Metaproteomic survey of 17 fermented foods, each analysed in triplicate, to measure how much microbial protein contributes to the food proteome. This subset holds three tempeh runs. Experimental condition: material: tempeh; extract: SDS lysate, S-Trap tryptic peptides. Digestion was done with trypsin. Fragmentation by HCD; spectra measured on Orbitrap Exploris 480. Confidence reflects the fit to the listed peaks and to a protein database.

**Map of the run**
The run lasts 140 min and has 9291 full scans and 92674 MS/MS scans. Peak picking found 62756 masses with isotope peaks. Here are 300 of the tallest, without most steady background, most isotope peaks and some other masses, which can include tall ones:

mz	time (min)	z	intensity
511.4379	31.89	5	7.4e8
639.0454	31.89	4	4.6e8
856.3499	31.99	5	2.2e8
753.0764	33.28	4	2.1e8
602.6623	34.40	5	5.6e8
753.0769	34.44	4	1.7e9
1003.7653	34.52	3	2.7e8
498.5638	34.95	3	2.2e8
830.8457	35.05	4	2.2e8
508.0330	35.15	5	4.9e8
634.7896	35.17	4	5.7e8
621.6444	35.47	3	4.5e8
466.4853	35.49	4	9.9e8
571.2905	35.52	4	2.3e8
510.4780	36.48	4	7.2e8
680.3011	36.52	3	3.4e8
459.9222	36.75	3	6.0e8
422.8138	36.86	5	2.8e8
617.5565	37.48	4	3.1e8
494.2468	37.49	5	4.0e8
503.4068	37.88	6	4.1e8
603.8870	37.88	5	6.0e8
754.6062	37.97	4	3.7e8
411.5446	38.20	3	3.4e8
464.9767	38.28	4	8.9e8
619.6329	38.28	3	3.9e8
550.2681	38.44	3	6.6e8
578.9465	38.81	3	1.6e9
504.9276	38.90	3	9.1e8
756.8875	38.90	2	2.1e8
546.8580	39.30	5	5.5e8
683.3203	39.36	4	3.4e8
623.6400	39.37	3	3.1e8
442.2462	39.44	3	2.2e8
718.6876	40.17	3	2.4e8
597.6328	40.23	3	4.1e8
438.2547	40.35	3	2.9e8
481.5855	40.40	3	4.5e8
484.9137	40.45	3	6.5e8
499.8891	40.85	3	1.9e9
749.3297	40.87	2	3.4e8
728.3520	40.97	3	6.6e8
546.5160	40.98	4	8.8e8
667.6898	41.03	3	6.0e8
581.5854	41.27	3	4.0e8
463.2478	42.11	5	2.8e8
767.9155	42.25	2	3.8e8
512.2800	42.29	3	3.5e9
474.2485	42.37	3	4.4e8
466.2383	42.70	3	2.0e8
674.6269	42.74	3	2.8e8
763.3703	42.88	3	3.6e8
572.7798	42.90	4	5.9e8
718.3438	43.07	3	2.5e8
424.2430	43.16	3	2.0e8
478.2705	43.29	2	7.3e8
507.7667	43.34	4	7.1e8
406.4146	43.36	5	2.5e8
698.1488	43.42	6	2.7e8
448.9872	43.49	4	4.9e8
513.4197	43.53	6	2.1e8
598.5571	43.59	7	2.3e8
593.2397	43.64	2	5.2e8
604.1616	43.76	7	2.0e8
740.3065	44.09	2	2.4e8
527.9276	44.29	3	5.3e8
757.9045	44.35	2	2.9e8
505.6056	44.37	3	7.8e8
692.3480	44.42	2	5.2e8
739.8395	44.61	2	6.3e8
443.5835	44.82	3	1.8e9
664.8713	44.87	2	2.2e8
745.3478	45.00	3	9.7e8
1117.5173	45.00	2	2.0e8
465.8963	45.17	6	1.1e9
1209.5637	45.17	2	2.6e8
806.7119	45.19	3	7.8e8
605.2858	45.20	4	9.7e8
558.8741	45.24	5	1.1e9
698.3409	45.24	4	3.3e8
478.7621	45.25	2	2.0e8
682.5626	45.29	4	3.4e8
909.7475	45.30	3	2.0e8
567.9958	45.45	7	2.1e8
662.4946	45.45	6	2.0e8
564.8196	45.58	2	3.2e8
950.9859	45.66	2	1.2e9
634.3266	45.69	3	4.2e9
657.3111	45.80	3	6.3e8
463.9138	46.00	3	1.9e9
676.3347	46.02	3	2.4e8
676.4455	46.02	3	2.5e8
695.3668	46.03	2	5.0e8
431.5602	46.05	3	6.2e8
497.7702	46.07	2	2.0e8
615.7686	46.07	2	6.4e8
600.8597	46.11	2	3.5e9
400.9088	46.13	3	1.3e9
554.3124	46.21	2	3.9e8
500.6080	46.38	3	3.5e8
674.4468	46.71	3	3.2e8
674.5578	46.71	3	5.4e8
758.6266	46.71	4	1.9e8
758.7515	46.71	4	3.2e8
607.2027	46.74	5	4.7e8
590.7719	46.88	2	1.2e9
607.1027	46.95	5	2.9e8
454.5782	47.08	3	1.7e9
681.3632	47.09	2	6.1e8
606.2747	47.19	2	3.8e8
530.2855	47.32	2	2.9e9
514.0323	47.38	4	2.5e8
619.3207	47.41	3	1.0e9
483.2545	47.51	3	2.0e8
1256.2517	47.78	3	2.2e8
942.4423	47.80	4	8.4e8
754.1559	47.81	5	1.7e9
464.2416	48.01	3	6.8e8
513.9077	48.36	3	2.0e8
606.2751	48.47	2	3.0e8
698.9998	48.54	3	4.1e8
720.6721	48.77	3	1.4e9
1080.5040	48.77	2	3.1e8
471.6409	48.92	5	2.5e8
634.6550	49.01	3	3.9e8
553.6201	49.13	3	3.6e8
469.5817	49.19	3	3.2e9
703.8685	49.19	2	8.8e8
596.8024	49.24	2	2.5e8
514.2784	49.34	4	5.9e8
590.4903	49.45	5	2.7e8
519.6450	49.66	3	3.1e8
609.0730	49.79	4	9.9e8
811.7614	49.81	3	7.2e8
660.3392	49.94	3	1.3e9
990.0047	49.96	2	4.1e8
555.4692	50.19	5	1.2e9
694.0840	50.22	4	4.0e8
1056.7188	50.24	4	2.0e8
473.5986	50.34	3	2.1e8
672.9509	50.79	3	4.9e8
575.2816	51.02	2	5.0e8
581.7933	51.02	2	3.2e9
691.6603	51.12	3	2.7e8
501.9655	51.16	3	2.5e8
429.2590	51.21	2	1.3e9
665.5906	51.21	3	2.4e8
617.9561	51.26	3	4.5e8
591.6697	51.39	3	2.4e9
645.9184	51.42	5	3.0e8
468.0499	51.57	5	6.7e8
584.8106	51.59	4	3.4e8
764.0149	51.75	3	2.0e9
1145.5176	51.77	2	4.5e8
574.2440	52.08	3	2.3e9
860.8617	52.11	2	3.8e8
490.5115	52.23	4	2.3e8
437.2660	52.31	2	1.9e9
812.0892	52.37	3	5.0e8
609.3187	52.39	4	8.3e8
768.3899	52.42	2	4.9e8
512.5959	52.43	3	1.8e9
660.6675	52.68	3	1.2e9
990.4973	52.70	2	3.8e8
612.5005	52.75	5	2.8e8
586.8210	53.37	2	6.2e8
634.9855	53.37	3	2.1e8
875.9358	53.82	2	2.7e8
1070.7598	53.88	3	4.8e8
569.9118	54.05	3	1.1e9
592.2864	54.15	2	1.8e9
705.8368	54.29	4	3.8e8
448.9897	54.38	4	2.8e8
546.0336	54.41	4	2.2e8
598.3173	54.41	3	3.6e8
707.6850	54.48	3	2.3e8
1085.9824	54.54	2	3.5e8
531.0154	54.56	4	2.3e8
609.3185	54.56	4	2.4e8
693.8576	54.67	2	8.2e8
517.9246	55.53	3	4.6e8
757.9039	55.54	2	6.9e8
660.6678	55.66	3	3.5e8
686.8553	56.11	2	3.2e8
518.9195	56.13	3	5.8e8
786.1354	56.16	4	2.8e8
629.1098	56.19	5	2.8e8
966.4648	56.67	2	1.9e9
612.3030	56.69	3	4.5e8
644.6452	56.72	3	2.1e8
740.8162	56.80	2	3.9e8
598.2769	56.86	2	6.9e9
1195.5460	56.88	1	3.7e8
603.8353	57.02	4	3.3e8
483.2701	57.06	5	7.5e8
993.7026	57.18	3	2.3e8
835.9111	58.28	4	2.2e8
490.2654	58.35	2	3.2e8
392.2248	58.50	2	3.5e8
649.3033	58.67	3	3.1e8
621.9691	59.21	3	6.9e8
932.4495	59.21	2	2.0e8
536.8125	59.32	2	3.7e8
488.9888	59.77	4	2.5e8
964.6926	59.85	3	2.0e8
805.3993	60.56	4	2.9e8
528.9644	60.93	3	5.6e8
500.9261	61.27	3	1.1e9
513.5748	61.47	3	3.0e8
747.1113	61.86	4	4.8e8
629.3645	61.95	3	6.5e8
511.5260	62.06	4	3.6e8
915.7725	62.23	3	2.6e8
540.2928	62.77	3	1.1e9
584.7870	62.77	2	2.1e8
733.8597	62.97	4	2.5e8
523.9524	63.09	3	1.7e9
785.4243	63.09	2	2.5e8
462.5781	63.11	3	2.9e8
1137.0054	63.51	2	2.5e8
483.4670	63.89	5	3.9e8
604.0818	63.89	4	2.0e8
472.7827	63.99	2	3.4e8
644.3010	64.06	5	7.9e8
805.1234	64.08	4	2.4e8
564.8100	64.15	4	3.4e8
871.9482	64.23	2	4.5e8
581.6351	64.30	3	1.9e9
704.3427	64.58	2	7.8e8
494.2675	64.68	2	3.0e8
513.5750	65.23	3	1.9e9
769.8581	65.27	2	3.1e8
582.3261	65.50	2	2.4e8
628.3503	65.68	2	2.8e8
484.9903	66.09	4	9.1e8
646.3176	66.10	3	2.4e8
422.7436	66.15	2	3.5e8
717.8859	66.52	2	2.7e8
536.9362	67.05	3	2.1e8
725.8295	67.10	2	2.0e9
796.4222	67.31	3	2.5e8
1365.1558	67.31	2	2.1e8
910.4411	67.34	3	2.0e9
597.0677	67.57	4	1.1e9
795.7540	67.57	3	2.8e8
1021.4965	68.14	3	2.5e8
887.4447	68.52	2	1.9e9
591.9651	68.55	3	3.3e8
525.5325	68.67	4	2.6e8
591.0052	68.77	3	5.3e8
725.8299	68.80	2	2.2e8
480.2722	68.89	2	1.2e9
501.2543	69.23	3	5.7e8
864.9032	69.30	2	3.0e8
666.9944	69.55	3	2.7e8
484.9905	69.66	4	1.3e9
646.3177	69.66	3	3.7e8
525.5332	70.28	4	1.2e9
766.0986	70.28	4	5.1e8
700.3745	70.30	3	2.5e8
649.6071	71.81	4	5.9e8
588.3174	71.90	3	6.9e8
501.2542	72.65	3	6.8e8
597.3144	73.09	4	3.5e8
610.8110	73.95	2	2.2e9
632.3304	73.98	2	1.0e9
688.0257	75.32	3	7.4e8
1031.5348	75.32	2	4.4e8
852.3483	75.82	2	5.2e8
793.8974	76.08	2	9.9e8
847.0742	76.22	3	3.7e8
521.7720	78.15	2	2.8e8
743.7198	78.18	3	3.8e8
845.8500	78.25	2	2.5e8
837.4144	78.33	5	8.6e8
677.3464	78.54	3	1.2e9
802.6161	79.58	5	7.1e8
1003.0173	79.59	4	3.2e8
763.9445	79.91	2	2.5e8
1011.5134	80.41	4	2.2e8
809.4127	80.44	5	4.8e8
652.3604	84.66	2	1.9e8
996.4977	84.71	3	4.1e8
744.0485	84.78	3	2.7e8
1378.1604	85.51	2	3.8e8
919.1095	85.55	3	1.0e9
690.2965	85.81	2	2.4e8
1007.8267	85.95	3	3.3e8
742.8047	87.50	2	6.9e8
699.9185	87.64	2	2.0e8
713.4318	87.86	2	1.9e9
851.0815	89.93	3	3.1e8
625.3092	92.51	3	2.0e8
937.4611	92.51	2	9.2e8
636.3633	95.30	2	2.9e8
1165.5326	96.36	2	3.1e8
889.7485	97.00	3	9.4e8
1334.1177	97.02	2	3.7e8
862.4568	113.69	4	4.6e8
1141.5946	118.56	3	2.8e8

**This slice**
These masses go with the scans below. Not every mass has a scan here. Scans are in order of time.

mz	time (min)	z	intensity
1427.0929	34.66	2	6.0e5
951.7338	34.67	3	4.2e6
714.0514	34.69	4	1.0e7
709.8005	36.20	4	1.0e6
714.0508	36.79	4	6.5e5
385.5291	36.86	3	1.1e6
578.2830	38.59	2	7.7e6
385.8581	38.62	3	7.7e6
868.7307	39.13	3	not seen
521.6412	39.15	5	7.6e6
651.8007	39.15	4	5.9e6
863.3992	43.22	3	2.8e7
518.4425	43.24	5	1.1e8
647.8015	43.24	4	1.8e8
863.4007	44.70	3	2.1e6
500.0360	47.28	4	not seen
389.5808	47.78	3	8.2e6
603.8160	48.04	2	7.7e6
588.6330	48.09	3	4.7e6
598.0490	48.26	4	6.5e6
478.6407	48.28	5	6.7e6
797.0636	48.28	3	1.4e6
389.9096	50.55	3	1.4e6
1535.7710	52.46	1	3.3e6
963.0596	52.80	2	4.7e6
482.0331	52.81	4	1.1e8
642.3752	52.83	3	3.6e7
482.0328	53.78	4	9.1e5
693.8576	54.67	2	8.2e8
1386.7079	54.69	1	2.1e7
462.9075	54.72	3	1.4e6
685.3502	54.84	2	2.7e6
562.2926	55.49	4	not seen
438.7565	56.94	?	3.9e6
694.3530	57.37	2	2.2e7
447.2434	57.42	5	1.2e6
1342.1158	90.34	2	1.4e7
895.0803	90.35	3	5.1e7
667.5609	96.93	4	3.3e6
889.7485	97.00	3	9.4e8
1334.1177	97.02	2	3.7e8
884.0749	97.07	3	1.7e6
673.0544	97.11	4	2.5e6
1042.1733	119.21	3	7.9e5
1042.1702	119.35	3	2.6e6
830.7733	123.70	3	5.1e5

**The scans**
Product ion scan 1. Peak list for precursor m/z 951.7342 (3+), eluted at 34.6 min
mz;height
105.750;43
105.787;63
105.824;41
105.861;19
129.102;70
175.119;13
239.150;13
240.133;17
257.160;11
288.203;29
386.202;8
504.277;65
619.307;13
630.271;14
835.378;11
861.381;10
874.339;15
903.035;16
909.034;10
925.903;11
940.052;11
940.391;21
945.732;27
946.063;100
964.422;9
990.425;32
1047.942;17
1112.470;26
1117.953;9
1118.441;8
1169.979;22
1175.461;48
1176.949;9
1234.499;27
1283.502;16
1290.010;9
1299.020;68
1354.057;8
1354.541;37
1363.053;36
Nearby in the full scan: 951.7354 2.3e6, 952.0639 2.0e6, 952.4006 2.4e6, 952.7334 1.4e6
Peaks accounted for: 175.119 y1; 288.203 y2; 504.277 y4; 619.307 y5; 835.378 y7; 964.422 y8; 861.381 y14++; 925.903 y15++; 990.425 y16++; 1047.942 y17++; 1112.470 y18++; 1169.979 y19++; 1234.499 y20++; 1299.020 y21++; 1363.053 y22++; 909.034 y22+++; 257.160 b2; 386.202 b3; 630.271 b5; 874.339 b7; 1117.953 b18++; 1175.461 b19++; 1283.502 b21++; 1290.010 y21-H2O++; 1354.057 y22-H2O++; 1354.541 y22-NH3++; 239.150 b2-H2O; 240.133 b2-NH3; 945.732 prec-H2O+++; 946.063 prec-NH3+++
Top hit: KQEEDEDEEQQRESEESEDSELR, confident

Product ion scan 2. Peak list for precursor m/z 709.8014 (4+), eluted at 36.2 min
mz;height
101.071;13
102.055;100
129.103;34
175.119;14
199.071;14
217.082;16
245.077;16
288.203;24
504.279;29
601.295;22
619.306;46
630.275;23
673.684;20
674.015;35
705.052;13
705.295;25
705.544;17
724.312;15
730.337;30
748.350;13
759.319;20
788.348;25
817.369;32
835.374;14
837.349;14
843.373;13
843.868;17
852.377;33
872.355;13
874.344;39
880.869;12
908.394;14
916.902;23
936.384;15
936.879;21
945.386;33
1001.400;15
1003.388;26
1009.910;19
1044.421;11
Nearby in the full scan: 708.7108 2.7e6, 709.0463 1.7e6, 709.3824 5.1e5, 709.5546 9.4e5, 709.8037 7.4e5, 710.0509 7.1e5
Peaks accounted for: none
Top hit: no peptide assigned

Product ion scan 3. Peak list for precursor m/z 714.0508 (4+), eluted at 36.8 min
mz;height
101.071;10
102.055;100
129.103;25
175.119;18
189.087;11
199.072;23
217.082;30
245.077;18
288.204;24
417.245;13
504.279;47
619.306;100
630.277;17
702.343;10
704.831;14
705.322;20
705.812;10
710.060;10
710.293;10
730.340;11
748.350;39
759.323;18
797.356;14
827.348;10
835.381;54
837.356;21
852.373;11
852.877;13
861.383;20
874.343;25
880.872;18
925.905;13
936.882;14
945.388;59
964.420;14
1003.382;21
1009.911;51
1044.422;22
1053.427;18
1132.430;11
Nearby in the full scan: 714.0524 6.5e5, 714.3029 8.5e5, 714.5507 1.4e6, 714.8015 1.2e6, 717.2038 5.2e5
The same neutral mass as scan 1, at another charge, but 2 min later. Shared peaks include scan 1's y1, y2, y4, y5, y7, y8, y14++ and y15++.
Peaks accounted for: 175.119 y1; 288.204 y2; 417.245 y3; 504.279 y4; 619.306 y5; 748.350 y6; 835.381 y7; 964.420 y8; 797.356 y13++; 861.383 y14++; 925.905 y15++; 630.277 b5; 759.323 b6; 874.343 b7; 1003.382 b8; 1132.430 b9; 837.356 b13++; 880.872 b14++; 945.388 b15++; 1009.911 b16++; 1053.427 b17++; 730.340 y6-H2O; 852.373 y14-H2O++; 852.877 y14-NH3++; 936.882 b15-NH3++; 1044.422 b17-H2O++; 189.087 internal ES-CO; 199.072 internal ES-H2O; 217.082 internal ES; 245.077 internal ED; 101.071 Q immonium; 102.055 E immonium
Top hit: KQEEDEDEEQQRESEESEDSELR, confident

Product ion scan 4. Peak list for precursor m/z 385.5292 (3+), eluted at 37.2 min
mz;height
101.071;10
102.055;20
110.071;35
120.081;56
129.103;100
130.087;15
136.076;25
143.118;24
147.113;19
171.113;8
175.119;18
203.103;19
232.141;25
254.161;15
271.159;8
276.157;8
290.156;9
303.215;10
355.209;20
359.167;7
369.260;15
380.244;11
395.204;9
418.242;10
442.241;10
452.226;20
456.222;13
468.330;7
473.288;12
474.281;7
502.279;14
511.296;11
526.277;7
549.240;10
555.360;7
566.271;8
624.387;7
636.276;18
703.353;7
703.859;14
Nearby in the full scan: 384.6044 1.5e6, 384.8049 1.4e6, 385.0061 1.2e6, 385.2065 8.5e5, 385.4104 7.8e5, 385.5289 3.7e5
Peaks accounted for: 175.119 y1; 232.141 y2; 395.204 y3; 452.226 y4; 566.271 y5; 254.161 b2; 355.209 b3; 502.279 b4; 703.353 b6; 549.240 y5-NH3; 636.276 y6-NH3; 474.281 a4; 120.081 F immonium; 136.076 Y immonium
Top hit: RPTFSNGYGR, confident

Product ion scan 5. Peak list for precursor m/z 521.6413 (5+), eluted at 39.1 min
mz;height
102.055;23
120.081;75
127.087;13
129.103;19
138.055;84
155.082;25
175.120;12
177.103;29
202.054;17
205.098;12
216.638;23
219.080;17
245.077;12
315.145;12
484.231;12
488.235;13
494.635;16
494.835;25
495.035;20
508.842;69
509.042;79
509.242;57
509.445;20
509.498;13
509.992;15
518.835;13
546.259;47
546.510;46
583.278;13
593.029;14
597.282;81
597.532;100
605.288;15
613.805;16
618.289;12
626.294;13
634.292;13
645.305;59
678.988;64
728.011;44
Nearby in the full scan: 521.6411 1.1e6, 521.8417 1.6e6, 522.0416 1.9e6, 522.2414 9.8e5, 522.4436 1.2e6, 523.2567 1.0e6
Peaks accounted for: 175.120 y1; 216.638 y3++; 488.235 y11+++; 626.294 y15+++; 645.305 y16+++; 678.988 y17+++; 728.011 y18+++; 219.080 b2; 155.082 b2-CH4SO; 508.842 prec-CH4SO^5; 102.055 E immonium; 120.081 F immonium; 509.042 prec-CH4SO^5 M+1; 509.242 prec-CH4SO^5 M+2; 509.445 prec-CH4SO^5 M+3
Top hit: AM[Oxidation]GFFTGGNKDQTREEEEETRR, probable

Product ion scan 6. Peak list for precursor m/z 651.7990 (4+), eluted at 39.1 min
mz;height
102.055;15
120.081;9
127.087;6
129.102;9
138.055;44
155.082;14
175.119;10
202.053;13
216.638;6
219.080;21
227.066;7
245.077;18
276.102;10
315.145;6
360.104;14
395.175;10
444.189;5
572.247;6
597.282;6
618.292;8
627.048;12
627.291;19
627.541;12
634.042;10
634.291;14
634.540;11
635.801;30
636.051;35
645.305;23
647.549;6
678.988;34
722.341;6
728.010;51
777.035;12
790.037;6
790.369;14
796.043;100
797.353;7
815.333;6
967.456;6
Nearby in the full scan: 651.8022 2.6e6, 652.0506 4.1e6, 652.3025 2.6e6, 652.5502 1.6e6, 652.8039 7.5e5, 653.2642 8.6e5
Same neutral mass as scan 5, at another charge and at about the same time. The peaks in common include scan 5's b2, y1, y3++, y16+++, y17+++ and y18+++.
Peaks accounted for: 175.119 y1; 216.638 y3++; 967.456 y16++; 645.305 y16+++; 678.988 y17+++; 728.010 y18+++; 777.035 y19+++; 796.043 y20+++; 597.282 y20++++; 634.042 y21++++; 219.080 b2; 276.102 b3; 155.082 b2-CH4SO; 635.801 prec-CH4SO++++; 647.549 prec-NH3++++; 102.055 E immonium; 120.081 F immonium; 634.291 y21++++ M+1; 634.540 y21++++ M+2; 636.051 prec-CH4SO++++ M+1
Top hit: AM[Oxidation]GFFTGGNKDQTREEEEETRR, probable

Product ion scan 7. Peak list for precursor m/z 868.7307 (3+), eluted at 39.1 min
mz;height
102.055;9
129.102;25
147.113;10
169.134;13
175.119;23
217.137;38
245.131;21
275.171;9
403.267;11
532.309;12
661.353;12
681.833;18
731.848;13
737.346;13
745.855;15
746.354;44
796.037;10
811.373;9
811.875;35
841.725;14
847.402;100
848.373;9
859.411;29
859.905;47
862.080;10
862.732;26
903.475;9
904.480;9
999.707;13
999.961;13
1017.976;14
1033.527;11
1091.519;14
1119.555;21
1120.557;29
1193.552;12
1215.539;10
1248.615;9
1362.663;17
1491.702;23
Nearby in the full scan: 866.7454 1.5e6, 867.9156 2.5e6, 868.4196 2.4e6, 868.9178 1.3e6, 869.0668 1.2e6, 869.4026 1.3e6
Peaks accounted for: 175.119 y1; 731.848 y11++; 1017.976 y17++; 1091.519 y18++; 1193.552 y20++; 796.037 y20+++; 1215.539 b21++; 847.402 prec-CH4SO+++; 862.732 prec-H2O+++; 102.055 E immonium
Top hit: AM[Oxidation]GFFTGGNKDQTREEEEETRR, possible
Likely also present: IMENQSEELEEKQK (2+, m/z 867.91): 147.113 y1; 245.131 b2; 275.171 y2; 403.267 y3; 532.309 y4; 661.353 y5; 903.475 y7; 1119.555 y9

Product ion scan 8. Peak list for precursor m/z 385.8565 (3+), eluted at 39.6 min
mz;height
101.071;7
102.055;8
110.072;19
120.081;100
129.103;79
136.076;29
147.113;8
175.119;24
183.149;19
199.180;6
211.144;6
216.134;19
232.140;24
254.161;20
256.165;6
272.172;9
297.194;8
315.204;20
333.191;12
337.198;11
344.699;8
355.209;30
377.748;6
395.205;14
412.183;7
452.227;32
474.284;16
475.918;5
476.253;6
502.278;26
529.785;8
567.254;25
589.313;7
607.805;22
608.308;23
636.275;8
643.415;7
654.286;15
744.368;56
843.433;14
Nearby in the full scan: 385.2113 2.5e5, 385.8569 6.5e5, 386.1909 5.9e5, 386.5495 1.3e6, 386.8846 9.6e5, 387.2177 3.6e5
Relative to scan 4, this peptide measures about 0.98 Da heavier. Recurring here: that scan's b2, b3, b4, y1, y2, y3 and y4. Shifted by that mass: that scan's y5 to 567.254.
Peaks accounted for: 175.119 y1; 232.140 y2; 395.205 y3; 452.227 y4; 567.254 y5; 654.286 y6; 254.161 b2; 355.209 b3; 502.278 b4; 589.313 b5; 636.275 y6-H2O; 337.198 b3-H2O; 474.284 a4; 120.081 F immonium; 136.076 Y immonium
Top hit: RPTFSN[Deamidated]GYGR, confident

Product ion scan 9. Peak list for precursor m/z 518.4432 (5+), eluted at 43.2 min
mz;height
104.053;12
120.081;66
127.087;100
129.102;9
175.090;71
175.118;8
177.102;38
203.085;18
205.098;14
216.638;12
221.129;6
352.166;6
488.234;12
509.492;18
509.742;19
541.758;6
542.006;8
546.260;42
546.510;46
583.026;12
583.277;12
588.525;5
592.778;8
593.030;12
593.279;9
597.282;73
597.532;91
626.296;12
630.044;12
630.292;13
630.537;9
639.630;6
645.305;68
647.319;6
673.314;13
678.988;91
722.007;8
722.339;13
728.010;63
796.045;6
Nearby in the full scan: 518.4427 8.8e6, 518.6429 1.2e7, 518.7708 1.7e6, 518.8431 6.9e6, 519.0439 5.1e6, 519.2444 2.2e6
Compared with scan 6, the neutral mass is about 15.99 Da lighter. Shared peaks include scan 6's y1, y3++, y16+++, y17+++, y18+++ and y20+++.
Peaks accounted for: 175.118 y1; 216.638 y3++; 488.234 y11+++; 626.296 y15+++; 645.305 y16+++; 678.988 y17+++; 728.010 y18+++; 796.045 y20+++; 203.085 b2; 175.090 a2; 177.102 internal GF-CO; 205.098 internal GF; 352.166 internal GFF; 104.053 M immonium; 120.081 F immonium
Top hit: AMGFFTGGNKDQTREEEEETRR, probable

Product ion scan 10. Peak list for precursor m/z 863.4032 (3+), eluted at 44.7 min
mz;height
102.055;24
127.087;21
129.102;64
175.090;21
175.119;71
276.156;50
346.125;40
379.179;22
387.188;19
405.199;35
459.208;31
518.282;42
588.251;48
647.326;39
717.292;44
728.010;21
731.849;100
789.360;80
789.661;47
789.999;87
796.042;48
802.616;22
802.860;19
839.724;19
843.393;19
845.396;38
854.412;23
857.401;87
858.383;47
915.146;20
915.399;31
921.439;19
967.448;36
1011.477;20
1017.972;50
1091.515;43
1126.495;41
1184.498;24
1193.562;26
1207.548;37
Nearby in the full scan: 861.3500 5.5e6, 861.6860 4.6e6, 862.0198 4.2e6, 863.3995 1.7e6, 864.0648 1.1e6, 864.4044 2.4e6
Relative to scan 6, this peptide measures about 15.98 Da lighter. Recurring here: that scan's y1, y16++ and y20+++.
Peaks accounted for: 175.119 y1; 731.849 y11++; 789.360 y12++; 967.448 y16++; 1017.972 y17++; 1091.515 y18++; 1193.562 y20++; 796.042 y20+++; 839.724 y21+++; 1011.477 b10; 1126.495 b11; 1207.548 b21++; 175.090 a2; 857.401 prec-H2O+++; 102.055 E immonium
Top hit: AMGFFTGGNKDQTREEEEETRR, probable

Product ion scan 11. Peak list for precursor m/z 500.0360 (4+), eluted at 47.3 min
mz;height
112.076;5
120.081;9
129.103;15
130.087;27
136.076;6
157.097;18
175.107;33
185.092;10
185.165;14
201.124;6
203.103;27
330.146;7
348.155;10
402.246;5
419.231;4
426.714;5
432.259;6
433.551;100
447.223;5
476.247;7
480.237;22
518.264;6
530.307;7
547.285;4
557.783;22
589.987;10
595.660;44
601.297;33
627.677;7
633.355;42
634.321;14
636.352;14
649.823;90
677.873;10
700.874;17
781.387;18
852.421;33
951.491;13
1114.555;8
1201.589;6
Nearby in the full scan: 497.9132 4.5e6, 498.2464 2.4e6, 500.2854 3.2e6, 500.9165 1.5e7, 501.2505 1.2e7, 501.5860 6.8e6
Peaks accounted for: 402.246 y3; 530.307 y4; 595.660 y14+++; 633.355 y15+++; 677.873 b11++; 185.165 a2; 120.081 F immonium
Top hit: VLQRFNQRSPQLQNLR, probable

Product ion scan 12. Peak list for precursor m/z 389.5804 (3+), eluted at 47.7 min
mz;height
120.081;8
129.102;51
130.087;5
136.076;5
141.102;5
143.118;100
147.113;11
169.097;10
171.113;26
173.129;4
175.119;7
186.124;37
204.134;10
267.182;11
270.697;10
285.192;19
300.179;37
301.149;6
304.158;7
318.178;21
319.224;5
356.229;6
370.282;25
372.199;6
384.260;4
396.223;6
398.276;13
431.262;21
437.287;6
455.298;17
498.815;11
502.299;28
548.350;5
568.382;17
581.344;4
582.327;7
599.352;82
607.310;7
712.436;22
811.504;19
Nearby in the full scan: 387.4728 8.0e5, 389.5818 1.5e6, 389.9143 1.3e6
Peaks accounted for: 147.113 y1; 204.134 y2; 318.178 y3; 431.262 y4; 502.299 y5; 599.352 y6; 300.179 y6++; 712.436 y7; 811.504 y8; 498.815 y10++; 548.350 y11++; 171.113 b2; 356.229 b4; 455.298 b5; 568.382 b6; 129.102 y1-H2O; 130.087 y1-NH3; 186.124 y2-H2O; 301.149 y3-NH3; 582.327 y6-NH3; 437.287 b5-H2O; 143.118 a2; 141.102 internal PA-CO; 169.097 internal PA; 285.192 internal VGK; 384.260 internal VGKV; 396.223 internal PALN; 398.276 internal GKVL
Top hit: AVGKVLPALNGK, confident

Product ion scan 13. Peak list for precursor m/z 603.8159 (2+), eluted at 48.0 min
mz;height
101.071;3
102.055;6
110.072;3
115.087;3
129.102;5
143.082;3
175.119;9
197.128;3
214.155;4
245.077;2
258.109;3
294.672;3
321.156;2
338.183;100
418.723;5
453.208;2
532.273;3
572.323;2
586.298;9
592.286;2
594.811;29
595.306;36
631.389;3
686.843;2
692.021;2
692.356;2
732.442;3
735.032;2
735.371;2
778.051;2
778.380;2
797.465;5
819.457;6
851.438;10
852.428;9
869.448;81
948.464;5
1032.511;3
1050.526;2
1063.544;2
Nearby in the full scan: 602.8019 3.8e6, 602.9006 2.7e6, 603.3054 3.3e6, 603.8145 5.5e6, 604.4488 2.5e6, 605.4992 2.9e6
Peaks accounted for: 175.119 y1; 338.183 y2; 453.208 y3; 418.723 y6++; 869.448 b7; 1032.511 b8; 321.156 y2-NH3; 592.286 y4-NH3; 851.438 b7-H2O; 852.428 b7-NH3; 101.071 a1; 214.155 a2; 594.811 prec-H2O++; 595.306 prec-NH3++; 102.055 E immonium
Top hit: QLENLRDYR, probable

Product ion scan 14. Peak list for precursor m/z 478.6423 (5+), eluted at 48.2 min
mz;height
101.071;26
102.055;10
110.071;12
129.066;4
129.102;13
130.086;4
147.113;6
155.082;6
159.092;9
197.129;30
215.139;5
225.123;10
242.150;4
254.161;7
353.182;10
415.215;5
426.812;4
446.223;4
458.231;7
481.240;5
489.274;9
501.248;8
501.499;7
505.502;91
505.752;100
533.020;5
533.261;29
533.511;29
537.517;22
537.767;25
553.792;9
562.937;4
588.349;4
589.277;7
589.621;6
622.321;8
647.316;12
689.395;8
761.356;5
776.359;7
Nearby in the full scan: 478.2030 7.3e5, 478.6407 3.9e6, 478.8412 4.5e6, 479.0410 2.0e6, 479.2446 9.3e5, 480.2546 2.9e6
Peaks accounted for: 147.113 y1; 647.316 y5; 776.359 y6; 761.356 y12++; 589.277 y14+++; 129.102 y1-H2O; 130.086 y1-NH3; 225.123 b2-H2O; 353.182 b3-H2O; 102.055 a1; 215.139 a2; 101.071 Q immonium; 110.071 H immonium; 159.092 W immonium
Top hit: ELQPRPFPRPEEHEGEQWK, probable

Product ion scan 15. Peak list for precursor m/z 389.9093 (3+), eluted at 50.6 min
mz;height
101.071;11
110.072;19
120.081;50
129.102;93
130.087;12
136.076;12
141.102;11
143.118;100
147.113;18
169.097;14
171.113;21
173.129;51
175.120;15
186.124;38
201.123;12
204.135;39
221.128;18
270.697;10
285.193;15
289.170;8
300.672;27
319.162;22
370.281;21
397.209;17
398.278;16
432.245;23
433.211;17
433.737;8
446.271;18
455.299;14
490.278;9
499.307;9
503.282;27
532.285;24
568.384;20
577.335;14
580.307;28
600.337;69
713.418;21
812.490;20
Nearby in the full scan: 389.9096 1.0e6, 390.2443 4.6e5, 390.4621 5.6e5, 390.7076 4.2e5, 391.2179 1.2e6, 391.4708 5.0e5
Against scan 12, this peptide measures about 0.99 Da heavier. The peaks in common include scan 12's b2, b5, b6, y1 and y2. Shifted by that mass, divided by the ion's charge: scan 12's y3 to 319.162, y4 to 432.245, y5 to 503.282, y6 to 600.337, y6++ to 300.672.
Peaks accounted for: 147.113 y1; 204.135 y2; 319.162 y3; 432.245 y4; 503.282 y5; 600.337 y6; 300.672 y6++; 713.418 y7; 812.490 y8; 499.307 y10++; 171.113 b2; 455.299 b5; 568.384 b6; 129.102 y1-H2O; 130.087 y1-NH3; 186.124 y2-H2O; 143.118 a2; 141.102 internal PA-CO; 169.097 internal PA; 285.193 internal VGK; 397.209 internal PALN[Deamidated]; 398.278 internal GKVL
Top hit: AVGKVLPALN[Deamidated]GK, confident

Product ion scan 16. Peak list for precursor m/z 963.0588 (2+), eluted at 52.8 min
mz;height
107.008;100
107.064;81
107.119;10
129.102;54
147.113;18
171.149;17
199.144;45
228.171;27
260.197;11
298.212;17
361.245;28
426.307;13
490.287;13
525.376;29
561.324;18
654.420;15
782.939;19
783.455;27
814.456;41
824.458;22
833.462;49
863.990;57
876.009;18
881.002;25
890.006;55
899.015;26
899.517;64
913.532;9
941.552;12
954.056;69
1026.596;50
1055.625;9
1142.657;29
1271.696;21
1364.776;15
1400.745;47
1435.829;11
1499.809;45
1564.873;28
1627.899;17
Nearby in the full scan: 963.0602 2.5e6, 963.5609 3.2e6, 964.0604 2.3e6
Peaks accounted for: 147.113 y1; 260.197 y2; 361.245 y3; 490.287 y4; 561.324 y5; 899.517 y9; 1055.625 y10; 1142.657 y11; 1271.696 y12; 1400.745 y13; 1499.809 y14; 1627.899 y15; 814.456 y15++; 863.990 y16++; 913.532 y17++; 199.144 b2; 298.212 b3; 426.307 b4; 525.376 b5; 654.420 b6; 783.455 b7; 1026.596 b9; 1435.829 b14; 1564.873 b15; 782.939 b15++; 833.462 b16++; 890.006 b17++; 129.102 y1-H2O; 824.458 b16-H2O++; 881.002 b17-H2O++; 171.149 a2; 954.056 prec-H2O++; 228.171 internal VK
Top hit: VVVKVEESRPGAIAETLK, confident

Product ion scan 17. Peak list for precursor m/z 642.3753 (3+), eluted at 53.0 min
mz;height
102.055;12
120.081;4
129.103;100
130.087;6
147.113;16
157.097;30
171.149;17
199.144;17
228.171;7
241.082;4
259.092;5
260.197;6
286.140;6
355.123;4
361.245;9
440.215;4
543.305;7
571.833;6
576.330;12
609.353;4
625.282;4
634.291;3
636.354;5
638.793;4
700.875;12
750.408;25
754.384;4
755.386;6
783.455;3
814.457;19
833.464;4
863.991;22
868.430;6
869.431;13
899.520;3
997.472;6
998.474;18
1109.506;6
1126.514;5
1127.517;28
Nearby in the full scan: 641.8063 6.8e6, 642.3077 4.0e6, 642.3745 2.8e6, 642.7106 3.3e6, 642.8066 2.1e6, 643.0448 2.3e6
Same neutral mass as scan 16, in a different charge state and at about the same time. The peaks in common include that scan's b7, b16++, y1, y2, y3, y9, y15++ and y16++.
Peaks accounted for: 147.113 y1; 260.197 y2; 361.245 y3; 899.520 y9; 571.833 y11++; 636.354 y12++; 700.875 y13++; 750.408 y14++; 814.457 y15++; 543.305 y15+++; 863.991 y16++; 576.330 y16+++; 609.353 y17+++; 199.144 b2; 783.455 b7; 833.464 b16++; 129.103 y1-H2O; 130.087 y1-NH3; 171.149 a2; 102.055 E immonium
Top hit: VVVKVEESRPGAIAETLK, confident

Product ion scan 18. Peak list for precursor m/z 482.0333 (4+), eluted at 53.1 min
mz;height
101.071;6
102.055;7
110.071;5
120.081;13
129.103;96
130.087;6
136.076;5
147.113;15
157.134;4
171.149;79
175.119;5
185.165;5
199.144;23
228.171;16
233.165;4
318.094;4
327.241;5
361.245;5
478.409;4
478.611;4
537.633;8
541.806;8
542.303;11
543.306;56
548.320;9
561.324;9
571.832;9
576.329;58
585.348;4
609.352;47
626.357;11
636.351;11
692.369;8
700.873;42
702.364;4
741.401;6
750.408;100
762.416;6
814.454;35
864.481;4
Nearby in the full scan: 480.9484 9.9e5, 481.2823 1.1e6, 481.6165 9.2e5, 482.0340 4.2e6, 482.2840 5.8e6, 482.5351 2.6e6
Same neutral mass as scan 17, in a different charge state and at about the same time. Recurring here: scan 17's y11++, y12++, y13++, y14++, y15++, y15+++, y16+++ and y17+++.
Peaks accounted for: 147.113 y1; 361.245 y3; 561.324 y5; 571.832 y11++; 636.351 y12++; 700.873 y13++; 750.408 y14++; 814.454 y15++; 543.306 y15+++; 576.329 y16+++; 609.352 y17+++; 199.144 b2; 626.357 b12++; 129.103 y1-H2O; 130.087 y1-NH3; 741.401 y14-H2O++; 171.149 a2; 228.171 internal VK; 327.241 internal VVK; 102.055 E immonium
Top hit: VVVKVEESRPGAIAETLK, confident

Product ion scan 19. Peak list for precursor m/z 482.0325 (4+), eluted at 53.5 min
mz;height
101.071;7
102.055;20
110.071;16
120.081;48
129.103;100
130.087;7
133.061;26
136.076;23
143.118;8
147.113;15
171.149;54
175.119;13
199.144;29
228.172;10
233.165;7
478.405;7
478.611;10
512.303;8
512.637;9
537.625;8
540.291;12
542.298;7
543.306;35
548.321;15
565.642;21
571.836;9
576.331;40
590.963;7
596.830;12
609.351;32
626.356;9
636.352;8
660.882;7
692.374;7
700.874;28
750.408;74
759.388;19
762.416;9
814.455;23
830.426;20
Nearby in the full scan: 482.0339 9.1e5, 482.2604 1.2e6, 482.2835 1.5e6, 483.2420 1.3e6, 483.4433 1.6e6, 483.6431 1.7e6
The same neutral mass as scan 16, in a different charge state. Recurring here: scan 16's b2, y1 and y15++.
Peaks accounted for: 147.113 y1; 571.836 y11++; 636.352 y12++; 700.874 y13++; 750.408 y14++; 814.455 y15++; 543.306 y15+++; 576.331 y16+++; 609.351 y17+++; 199.144 b2; 626.356 b12++; 129.103 y1-H2O; 130.087 y1-NH3; 171.149 a2; 228.172 internal VK; 102.055 E immonium
Top hit: VVVKVEESRPGAIAETLK, confident

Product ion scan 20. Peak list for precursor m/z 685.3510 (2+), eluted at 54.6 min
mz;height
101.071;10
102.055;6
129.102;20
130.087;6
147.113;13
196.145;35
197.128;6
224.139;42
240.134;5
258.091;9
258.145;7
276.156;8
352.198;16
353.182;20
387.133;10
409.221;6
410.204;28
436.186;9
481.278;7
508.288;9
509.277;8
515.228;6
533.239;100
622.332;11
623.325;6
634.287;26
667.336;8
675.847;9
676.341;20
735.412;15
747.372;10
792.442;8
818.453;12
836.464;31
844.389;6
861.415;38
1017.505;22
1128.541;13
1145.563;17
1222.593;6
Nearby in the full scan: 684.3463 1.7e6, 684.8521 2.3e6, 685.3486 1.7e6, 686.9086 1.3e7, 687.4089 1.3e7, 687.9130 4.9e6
Peaks accounted for: 147.113 y1; 276.156 y2; 436.186 y3; 533.239 y4; 634.287 y5; 747.372 y6; 861.415 y7; 1017.505 y9; 1145.563 y10; 353.182 b3; 410.204 b4; 509.277 b5; 129.102 y1-H2O; 130.087 y1-NH3; 258.145 y2-H2O; 515.228 y4-H2O; 844.389 y7-NH3; 1128.541 y10-NH3; 197.128 a2; 481.278 a5; 676.341 prec-H2O++; 258.091 internal PC[Carbamidomethyl]; 387.133 internal PC[Carbamidomethyl]E; 101.071 Q immonium; 102.055 E immonium
Top hit: [Gln->pyro-Glu]-QLQGVNLTPC[Carbamidomethyl]EK, probable

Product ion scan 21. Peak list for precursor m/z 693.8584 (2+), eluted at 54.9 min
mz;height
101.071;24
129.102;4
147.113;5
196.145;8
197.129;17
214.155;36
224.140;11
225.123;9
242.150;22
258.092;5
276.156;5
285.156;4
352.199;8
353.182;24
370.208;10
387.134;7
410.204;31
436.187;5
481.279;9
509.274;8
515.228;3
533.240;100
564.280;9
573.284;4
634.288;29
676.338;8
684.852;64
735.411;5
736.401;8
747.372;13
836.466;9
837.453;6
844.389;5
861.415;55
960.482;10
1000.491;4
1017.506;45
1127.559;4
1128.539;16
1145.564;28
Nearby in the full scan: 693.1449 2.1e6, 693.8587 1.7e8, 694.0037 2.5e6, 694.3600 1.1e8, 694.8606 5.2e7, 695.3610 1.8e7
Against scan 20, this peptide measures about 17.01 Da heavier. The peaks in common include scan 20's y2, y3, y4, y5, y6, y7, y9 and y10.
Peaks accounted for: 147.113 y1; 276.156 y2; 436.187 y3; 533.240 y4; 634.288 y5; 747.372 y6; 861.415 y7; 960.482 y8; 1017.506 y9; 1145.564 y10; 573.284 y10++; 242.150 b2; 370.208 b3; 129.102 y1-H2O; 515.228 y4-H2O; 844.389 y7-NH3; 1127.559 y10-H2O; 1128.539 y10-NH3; 564.280 y10-H2O++; 224.140 b2-H2O; 225.123 b2-NH3; 352.199 b3-H2O; 353.182 b3-NH3; 410.204 b4-NH3; 509.274 b5-NH3; 735.411 b7-H2O; 736.401 b7-NH3; 836.466 b8-H2O; 837.453 b8-NH3; 101.071 a1; 214.155 a2; 684.852 prec-H2O++; 258.092 internal PC[Carbamidomethyl]; 285.156 internal QGV; 387.134 internal PC[Carbamidomethyl]E
Top hit: QLQGVNLTPC[Carbamidomethyl]EK, confident

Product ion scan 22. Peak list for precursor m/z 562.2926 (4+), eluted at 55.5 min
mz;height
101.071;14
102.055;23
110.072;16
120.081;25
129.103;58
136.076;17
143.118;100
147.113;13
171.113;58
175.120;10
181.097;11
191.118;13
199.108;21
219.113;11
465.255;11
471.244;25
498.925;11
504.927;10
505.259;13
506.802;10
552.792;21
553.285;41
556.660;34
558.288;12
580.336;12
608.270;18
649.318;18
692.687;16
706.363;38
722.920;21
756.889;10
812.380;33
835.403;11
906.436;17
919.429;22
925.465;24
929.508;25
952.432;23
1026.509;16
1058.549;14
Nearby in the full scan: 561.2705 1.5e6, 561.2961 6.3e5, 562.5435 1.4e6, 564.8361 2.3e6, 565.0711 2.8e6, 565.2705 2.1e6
Peaks accounted for: 147.113 y1; 929.508 y10; 465.255 y10++; 1058.549 y11; 692.687 y20+++; 171.113 b2; 129.103 y1-H2O; 143.118 a2; 102.055 E immonium; 120.081 F immonium
Top hit: AVDAFRSVENVEGN[Deamidated]GGPGTIKK, possible

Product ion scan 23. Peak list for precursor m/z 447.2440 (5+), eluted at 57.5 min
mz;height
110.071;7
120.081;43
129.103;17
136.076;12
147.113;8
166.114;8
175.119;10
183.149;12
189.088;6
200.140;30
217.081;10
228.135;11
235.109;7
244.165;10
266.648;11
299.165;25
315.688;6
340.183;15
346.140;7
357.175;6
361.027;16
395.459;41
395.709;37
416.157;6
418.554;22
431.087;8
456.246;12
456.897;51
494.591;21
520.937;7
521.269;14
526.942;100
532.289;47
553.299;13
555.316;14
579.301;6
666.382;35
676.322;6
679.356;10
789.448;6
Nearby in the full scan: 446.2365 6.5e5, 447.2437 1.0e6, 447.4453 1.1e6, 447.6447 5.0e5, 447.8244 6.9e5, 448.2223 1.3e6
Peaks accounted for: 175.119 y1; 166.114 y2++; 299.165 y4++; 418.554 y11+++; 456.897 y12+++; 494.591 y13+++; 526.942 y14+++; 555.316 b6; 676.322 y12-NH3++; 357.175 internal DALG; 110.071 H immonium
Top hit: VVDALGVPIDGRGALSDHERR, probable

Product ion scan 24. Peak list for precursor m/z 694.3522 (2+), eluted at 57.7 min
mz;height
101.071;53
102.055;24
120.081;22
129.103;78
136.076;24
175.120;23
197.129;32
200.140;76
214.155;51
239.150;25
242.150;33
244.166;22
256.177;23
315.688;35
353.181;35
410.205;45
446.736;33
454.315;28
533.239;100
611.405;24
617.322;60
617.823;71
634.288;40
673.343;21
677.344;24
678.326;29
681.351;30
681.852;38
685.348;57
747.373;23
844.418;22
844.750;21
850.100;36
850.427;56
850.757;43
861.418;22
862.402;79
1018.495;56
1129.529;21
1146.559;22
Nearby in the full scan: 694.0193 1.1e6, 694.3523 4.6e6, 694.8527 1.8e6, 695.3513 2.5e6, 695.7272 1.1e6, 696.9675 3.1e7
Compared with scan 21, this peptide measures about 0.99 Da heavier. Recurring here: that scan's b2, y4, y5 and y6. Moved by the same mass: that scan's y7 to 862.402, y9 to 1018.495, y10 to 1146.559.
Peaks accounted for: 533.239 y4; 634.288 y5; 747.373 y6; 862.402 y7; 1018.495 y9; 1146.559 y10; 242.150 b2; 129.103 y1-H2O; 1129.529 y10-NH3; 353.181 b3-NH3; 410.205 b4-NH3; 101.071 a1; 214.155 a2; 685.348 prec-H2O++; 102.055 E immonium
Top hit: QLQGVN[Deamidated]LTPC[Carbamidomethyl]EK, confident

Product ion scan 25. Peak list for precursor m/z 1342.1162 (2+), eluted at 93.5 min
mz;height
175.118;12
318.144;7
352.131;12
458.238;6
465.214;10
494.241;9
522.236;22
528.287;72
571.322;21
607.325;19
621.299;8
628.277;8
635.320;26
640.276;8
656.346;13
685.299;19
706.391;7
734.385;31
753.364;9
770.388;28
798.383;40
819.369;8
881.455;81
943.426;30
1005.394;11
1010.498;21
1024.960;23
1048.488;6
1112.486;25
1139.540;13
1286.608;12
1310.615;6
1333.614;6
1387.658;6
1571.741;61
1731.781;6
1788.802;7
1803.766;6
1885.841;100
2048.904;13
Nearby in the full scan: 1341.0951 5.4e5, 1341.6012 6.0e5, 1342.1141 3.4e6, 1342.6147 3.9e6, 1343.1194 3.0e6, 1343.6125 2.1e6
Peaks accounted for: 175.118 y1; 528.287 y4; 656.346 y5; 881.455 y7; 1010.498 y8; 1139.540 y9; 1286.608 y10; 1387.658 y11; 1571.741 y13; 1731.781 y14; 1788.802 y15; 1885.841 y16; 943.426 y16++; 2048.904 y17; 1024.960 y17++; 522.236 b5; 635.320 b6; 798.383 b7; 1112.486 b10; 458.238 b5-CH4SO; 571.322 b6-CH4SO; 734.385 b7-CH4SO; 1048.488 b10-CH4SO; 1333.614 b13-CH4SO; 494.241 a5; 607.325 a6; 770.388 a7; 318.144 internal GM[Oxidation]I; 352.131 internal FGM[Oxidation]; 465.214 internal IFGM[Oxidation]
Top hit: GIFGM[Oxidation]IYPGC[Carbamidomethyl]PSTFEEPQQPQQR, confident

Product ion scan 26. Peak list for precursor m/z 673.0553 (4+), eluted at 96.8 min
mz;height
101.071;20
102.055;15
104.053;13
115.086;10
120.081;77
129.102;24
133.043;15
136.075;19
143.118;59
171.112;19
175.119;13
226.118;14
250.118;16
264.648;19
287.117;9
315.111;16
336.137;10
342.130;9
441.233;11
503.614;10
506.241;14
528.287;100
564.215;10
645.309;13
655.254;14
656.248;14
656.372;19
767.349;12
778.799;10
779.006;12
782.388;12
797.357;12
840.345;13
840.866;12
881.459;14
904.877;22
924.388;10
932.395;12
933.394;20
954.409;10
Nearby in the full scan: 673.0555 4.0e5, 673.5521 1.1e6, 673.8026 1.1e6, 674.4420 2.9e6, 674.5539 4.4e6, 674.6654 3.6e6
Peaks accounted for: 175.119 y1; 528.287 y4; 264.648 y4++; 881.459 y7; 441.233 y7++; 797.357 y13++; 954.409 y16++; 171.112 b2; 506.241 b5; 782.388 b7; 143.118 a2; 226.118 internal PQ; 315.111 internal PGC[Carbamidomethyl]; 336.137 internal FGM; 101.071 Q immonium; 102.055 E immonium; 104.053 M immonium; 120.081 F immonium; 133.043 C(cam) immonium; 136.075 Y immonium
Top hit: GIFGMIYPGC[Carbamidomethyl]PSTFEEPQQPQQR and a sodium ion in place of a proton (+21.982 Da), position not fixed by the fragments, possible

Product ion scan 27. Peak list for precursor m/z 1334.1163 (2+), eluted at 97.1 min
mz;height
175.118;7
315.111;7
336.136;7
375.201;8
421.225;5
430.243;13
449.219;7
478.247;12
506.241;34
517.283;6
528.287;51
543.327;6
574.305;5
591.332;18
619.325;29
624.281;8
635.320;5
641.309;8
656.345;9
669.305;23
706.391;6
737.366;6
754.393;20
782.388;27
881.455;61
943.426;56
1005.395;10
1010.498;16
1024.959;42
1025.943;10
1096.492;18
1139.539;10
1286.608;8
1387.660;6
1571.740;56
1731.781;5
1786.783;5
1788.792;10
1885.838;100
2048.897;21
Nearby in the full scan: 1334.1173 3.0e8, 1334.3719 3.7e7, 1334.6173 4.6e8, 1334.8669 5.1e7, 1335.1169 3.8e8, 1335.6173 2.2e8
Relative to scan 25, the neutral mass is about 16.00 Da lighter. The peaks in common include that scan's y11, y13, y14, y15, y16, y16++, y17 and y17++. Shifted by that mass: that scan's b5 to 506.241, b6 to 619.325, b7 to 782.388, b10 to 1096.492.
Peaks accounted for: 175.118 y1; 528.287 y4; 656.345 y5; 881.455 y7; 1010.498 y8; 1139.539 y9; 1286.608 y10; 1387.660 y11; 1571.740 y13; 1731.781 y14; 1788.792 y15; 1885.838 y16; 943.426 y16++; 2048.897 y17; 1024.959 y17++; 375.201 b4; 506.241 b5; 619.325 b6; 782.388 b7; 1096.492 b10; 1786.783 b16; 478.247 a5; 591.332 a6; 754.393 a7; 315.111 internal PGC[Carbamidomethyl]; 336.136 internal FGM; 449.219 internal IFGM
Top hit: GIFGMIYPGC[Carbamidomethyl]PSTFEEPQQPQQR, confident

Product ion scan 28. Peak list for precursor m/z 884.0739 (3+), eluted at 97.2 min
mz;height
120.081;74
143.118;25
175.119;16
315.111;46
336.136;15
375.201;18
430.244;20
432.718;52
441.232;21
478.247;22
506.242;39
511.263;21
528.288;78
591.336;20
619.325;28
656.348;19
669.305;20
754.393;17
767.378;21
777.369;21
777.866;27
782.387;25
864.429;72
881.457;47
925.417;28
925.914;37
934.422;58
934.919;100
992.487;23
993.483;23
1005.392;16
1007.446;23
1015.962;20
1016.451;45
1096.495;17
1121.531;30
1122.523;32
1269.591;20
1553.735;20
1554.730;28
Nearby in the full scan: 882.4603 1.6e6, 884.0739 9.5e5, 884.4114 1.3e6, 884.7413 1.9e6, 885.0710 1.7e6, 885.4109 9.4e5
Peaks accounted for: none
Top hit: no reliable match

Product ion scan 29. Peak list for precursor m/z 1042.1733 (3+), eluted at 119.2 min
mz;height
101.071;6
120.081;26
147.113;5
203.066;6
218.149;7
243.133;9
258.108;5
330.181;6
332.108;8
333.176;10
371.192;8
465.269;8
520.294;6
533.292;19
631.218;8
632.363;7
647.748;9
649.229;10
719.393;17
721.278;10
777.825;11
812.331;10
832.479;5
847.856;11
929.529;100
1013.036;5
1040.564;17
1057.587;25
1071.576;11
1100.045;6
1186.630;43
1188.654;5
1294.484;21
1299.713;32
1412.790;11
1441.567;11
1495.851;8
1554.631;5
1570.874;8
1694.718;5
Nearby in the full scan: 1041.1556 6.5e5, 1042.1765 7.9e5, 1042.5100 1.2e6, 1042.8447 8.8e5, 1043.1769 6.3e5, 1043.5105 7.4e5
Peaks accounted for: 147.113 y1; 218.149 y2; 333.176 y3; 533.292 y5; 632.363 y6; 719.393 y7; 832.479 y8; 929.529 y9; 465.269 y9++; 1057.587 y10; 1186.630 y11; 1299.713 y12; 1412.790 y13; 1570.874 y15; 203.066 b2; 332.108 b3; 649.229 b6; 1294.484 b12; 1441.567 b13; 1554.631 b14; 1040.564 y10-NH3; 520.294 y10-H2O++; 1071.576 y20-NH3++; 631.218 b6-H2O; 243.133 internal LE; 258.108 internal EQ; 371.192 internal LEQ; 101.071 Q immonium; 120.081 F immonium
Top hit: SDESTESETEQAFLSAILEQPISVSIDAK, confident

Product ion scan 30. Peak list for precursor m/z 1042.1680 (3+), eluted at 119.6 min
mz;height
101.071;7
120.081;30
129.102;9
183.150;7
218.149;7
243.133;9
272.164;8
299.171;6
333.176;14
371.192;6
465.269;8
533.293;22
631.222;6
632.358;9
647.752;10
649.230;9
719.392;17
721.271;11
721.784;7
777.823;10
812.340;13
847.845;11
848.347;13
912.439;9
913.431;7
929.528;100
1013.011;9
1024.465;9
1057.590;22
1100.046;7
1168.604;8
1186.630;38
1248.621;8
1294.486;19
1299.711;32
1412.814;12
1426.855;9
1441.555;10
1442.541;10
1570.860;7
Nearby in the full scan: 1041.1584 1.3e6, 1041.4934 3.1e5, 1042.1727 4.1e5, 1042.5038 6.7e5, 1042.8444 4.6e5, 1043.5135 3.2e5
The same precursor as scan 29 and at about the same time. The peaks in common include scan 29's y7, y9, y9++, y10, y11, y12, y13 and y15.
Peaks accounted for: 218.149 y2; 333.176 y3; 533.293 y5; 632.358 y6; 719.392 y7; 929.528 y9; 465.269 y9++; 1057.590 y10; 1186.630 y11; 1299.711 y12; 1412.814 y13; 1570.860 y15; 649.230 b6; 1294.486 b12; 1441.555 b13; 129.102 y1-H2O; 1168.604 y11-H2O; 631.222 b6-H2O; 243.133 internal LE; 371.192 internal LEQ; 101.071 Q immonium; 120.081 F immonium
Top hit: SDESTESETEQAFLSAILEQPISVSIDAK, confident

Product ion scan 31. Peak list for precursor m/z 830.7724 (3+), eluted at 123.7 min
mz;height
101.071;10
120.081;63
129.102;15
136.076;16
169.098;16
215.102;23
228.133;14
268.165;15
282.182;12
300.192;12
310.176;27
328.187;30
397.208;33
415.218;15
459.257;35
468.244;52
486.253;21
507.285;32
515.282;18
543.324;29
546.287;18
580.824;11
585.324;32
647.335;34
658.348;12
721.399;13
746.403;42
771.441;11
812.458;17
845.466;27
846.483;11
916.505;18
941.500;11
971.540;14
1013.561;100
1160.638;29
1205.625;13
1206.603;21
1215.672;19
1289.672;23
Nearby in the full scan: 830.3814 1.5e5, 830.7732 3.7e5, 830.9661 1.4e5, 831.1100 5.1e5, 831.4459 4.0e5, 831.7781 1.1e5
Peaks accounted for: 459.257 y5; 546.287 y6; 647.335 y7; 746.403 y8; 845.466 y9; 916.505 y10; 1013.561 y11; 507.285 y11++; 1160.638 y12; 580.824 y12++; 1289.672 y13; 215.102 b2; 328.187 b3; 415.218 b4; 486.253 b5; 585.324 b6; 812.458 b8; 941.500 b9; 129.102 y1-H2O; 310.176 b3-H2O; 397.208 b4-H2O; 468.244 b5-H2O; 300.192 a3; 169.098 internal PA; 228.133 internal VQ; 268.165 internal PAV; 101.071 Q immonium; 120.081 F immonium
Top hit: [Acetyl]-ATISAVQVEFLEFPAVVTSPASGK, confident

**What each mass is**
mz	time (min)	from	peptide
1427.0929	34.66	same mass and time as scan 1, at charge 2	KQEEDEDEEQQRESEESEDSELR
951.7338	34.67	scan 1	KQEEDEDEEQQRESEESEDSELR
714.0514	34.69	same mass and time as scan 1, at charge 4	KQEEDEDEEQQRESEESEDSELR
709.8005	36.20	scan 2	unlabelled
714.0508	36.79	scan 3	KQEEDEDEEQQRESEESEDSELR
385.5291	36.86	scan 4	RPTFSNGYGR
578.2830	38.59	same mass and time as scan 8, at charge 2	RPTFSN[Deamidated]GYGR
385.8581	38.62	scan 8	RPTFSN[Deamidated]GYGR
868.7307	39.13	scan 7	AM[Oxidation]GFFTGGNKDQTREEEEETRR (uncertain)
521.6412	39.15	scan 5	AM[Oxidation]GFFTGGNKDQTREEEEETRR
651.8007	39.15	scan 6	AM[Oxidation]GFFTGGNKDQTREEEEETRR
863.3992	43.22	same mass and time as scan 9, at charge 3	AMGFFTGGNKDQTREEEEETRR
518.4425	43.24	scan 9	AMGFFTGGNKDQTREEEEETRR
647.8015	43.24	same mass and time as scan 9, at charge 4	AMGFFTGGNKDQTREEEEETRR
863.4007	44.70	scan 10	AMGFFTGGNKDQTREEEEETRR
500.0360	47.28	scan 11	VLQRFNQRSPQLQNLR
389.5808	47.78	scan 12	AVGKVLPALNGK
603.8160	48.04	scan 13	QLENLRDYR
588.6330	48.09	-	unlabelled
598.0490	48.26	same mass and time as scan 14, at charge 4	ELQPRPFPRPEEHEGEQWK
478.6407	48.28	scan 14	ELQPRPFPRPEEHEGEQWK
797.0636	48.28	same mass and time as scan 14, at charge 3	ELQPRPFPRPEEHEGEQWK
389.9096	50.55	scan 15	AVGKVLPALN[Deamidated]GK
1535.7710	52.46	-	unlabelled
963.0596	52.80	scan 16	VVVKVEESRPGAIAETLK
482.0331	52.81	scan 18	VVVKVEESRPGAIAETLK
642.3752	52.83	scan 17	VVVKVEESRPGAIAETLK
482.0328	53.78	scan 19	VVVKVEESRPGAIAETLK
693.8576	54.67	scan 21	QLQGVNLTPC[Carbamidomethyl]EK
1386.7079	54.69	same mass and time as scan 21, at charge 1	QLQGVNLTPC[Carbamidomethyl]EK
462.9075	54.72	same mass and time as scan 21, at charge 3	QLQGVNLTPC[Carbamidomethyl]EK
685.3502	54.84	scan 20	[Gln->pyro-Glu]-QLQGVNLTPC[Carbamidomethyl]EK
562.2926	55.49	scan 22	AVDAFRSVENVEGN[Deamidated]GGPGTIKK (uncertain)
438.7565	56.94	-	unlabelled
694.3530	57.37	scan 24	QLQGVN[Deamidated]LTPC[Carbamidomethyl]EK
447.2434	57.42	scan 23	VVDALGVPIDGRGALSDHERR
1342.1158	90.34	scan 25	GIFGM[Oxidation]IYPGC[Carbamidomethyl]PSTFEEPQQPQQR
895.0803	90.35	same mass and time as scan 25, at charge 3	GIFGM[Oxidation]IYPGC[Carbamidomethyl]PSTFEEPQQPQQR
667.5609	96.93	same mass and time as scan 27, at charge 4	GIFGMIYPGC[Carbamidomethyl]PSTFEEPQQPQQR
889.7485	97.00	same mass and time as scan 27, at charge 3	GIFGMIYPGC[Carbamidomethyl]PSTFEEPQQPQQR
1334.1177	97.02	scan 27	GIFGMIYPGC[Carbamidomethyl]PSTFEEPQQPQQR
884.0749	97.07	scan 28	unlabelled
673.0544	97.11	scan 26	GIFGMIYPGC[Carbamidomethyl]PSTFEEPQQPQQR + a sodium ion in place of a proton (+21.982 Da) (site open) (only a guess)
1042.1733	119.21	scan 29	SDESTESETEQAFLSAILEQPISVSIDAK
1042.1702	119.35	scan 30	SDESTESETEQAFLSAILEQPISVSIDAK
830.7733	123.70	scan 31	[Acetyl]-ATISAVQVEFLEFPAVVTSPASGK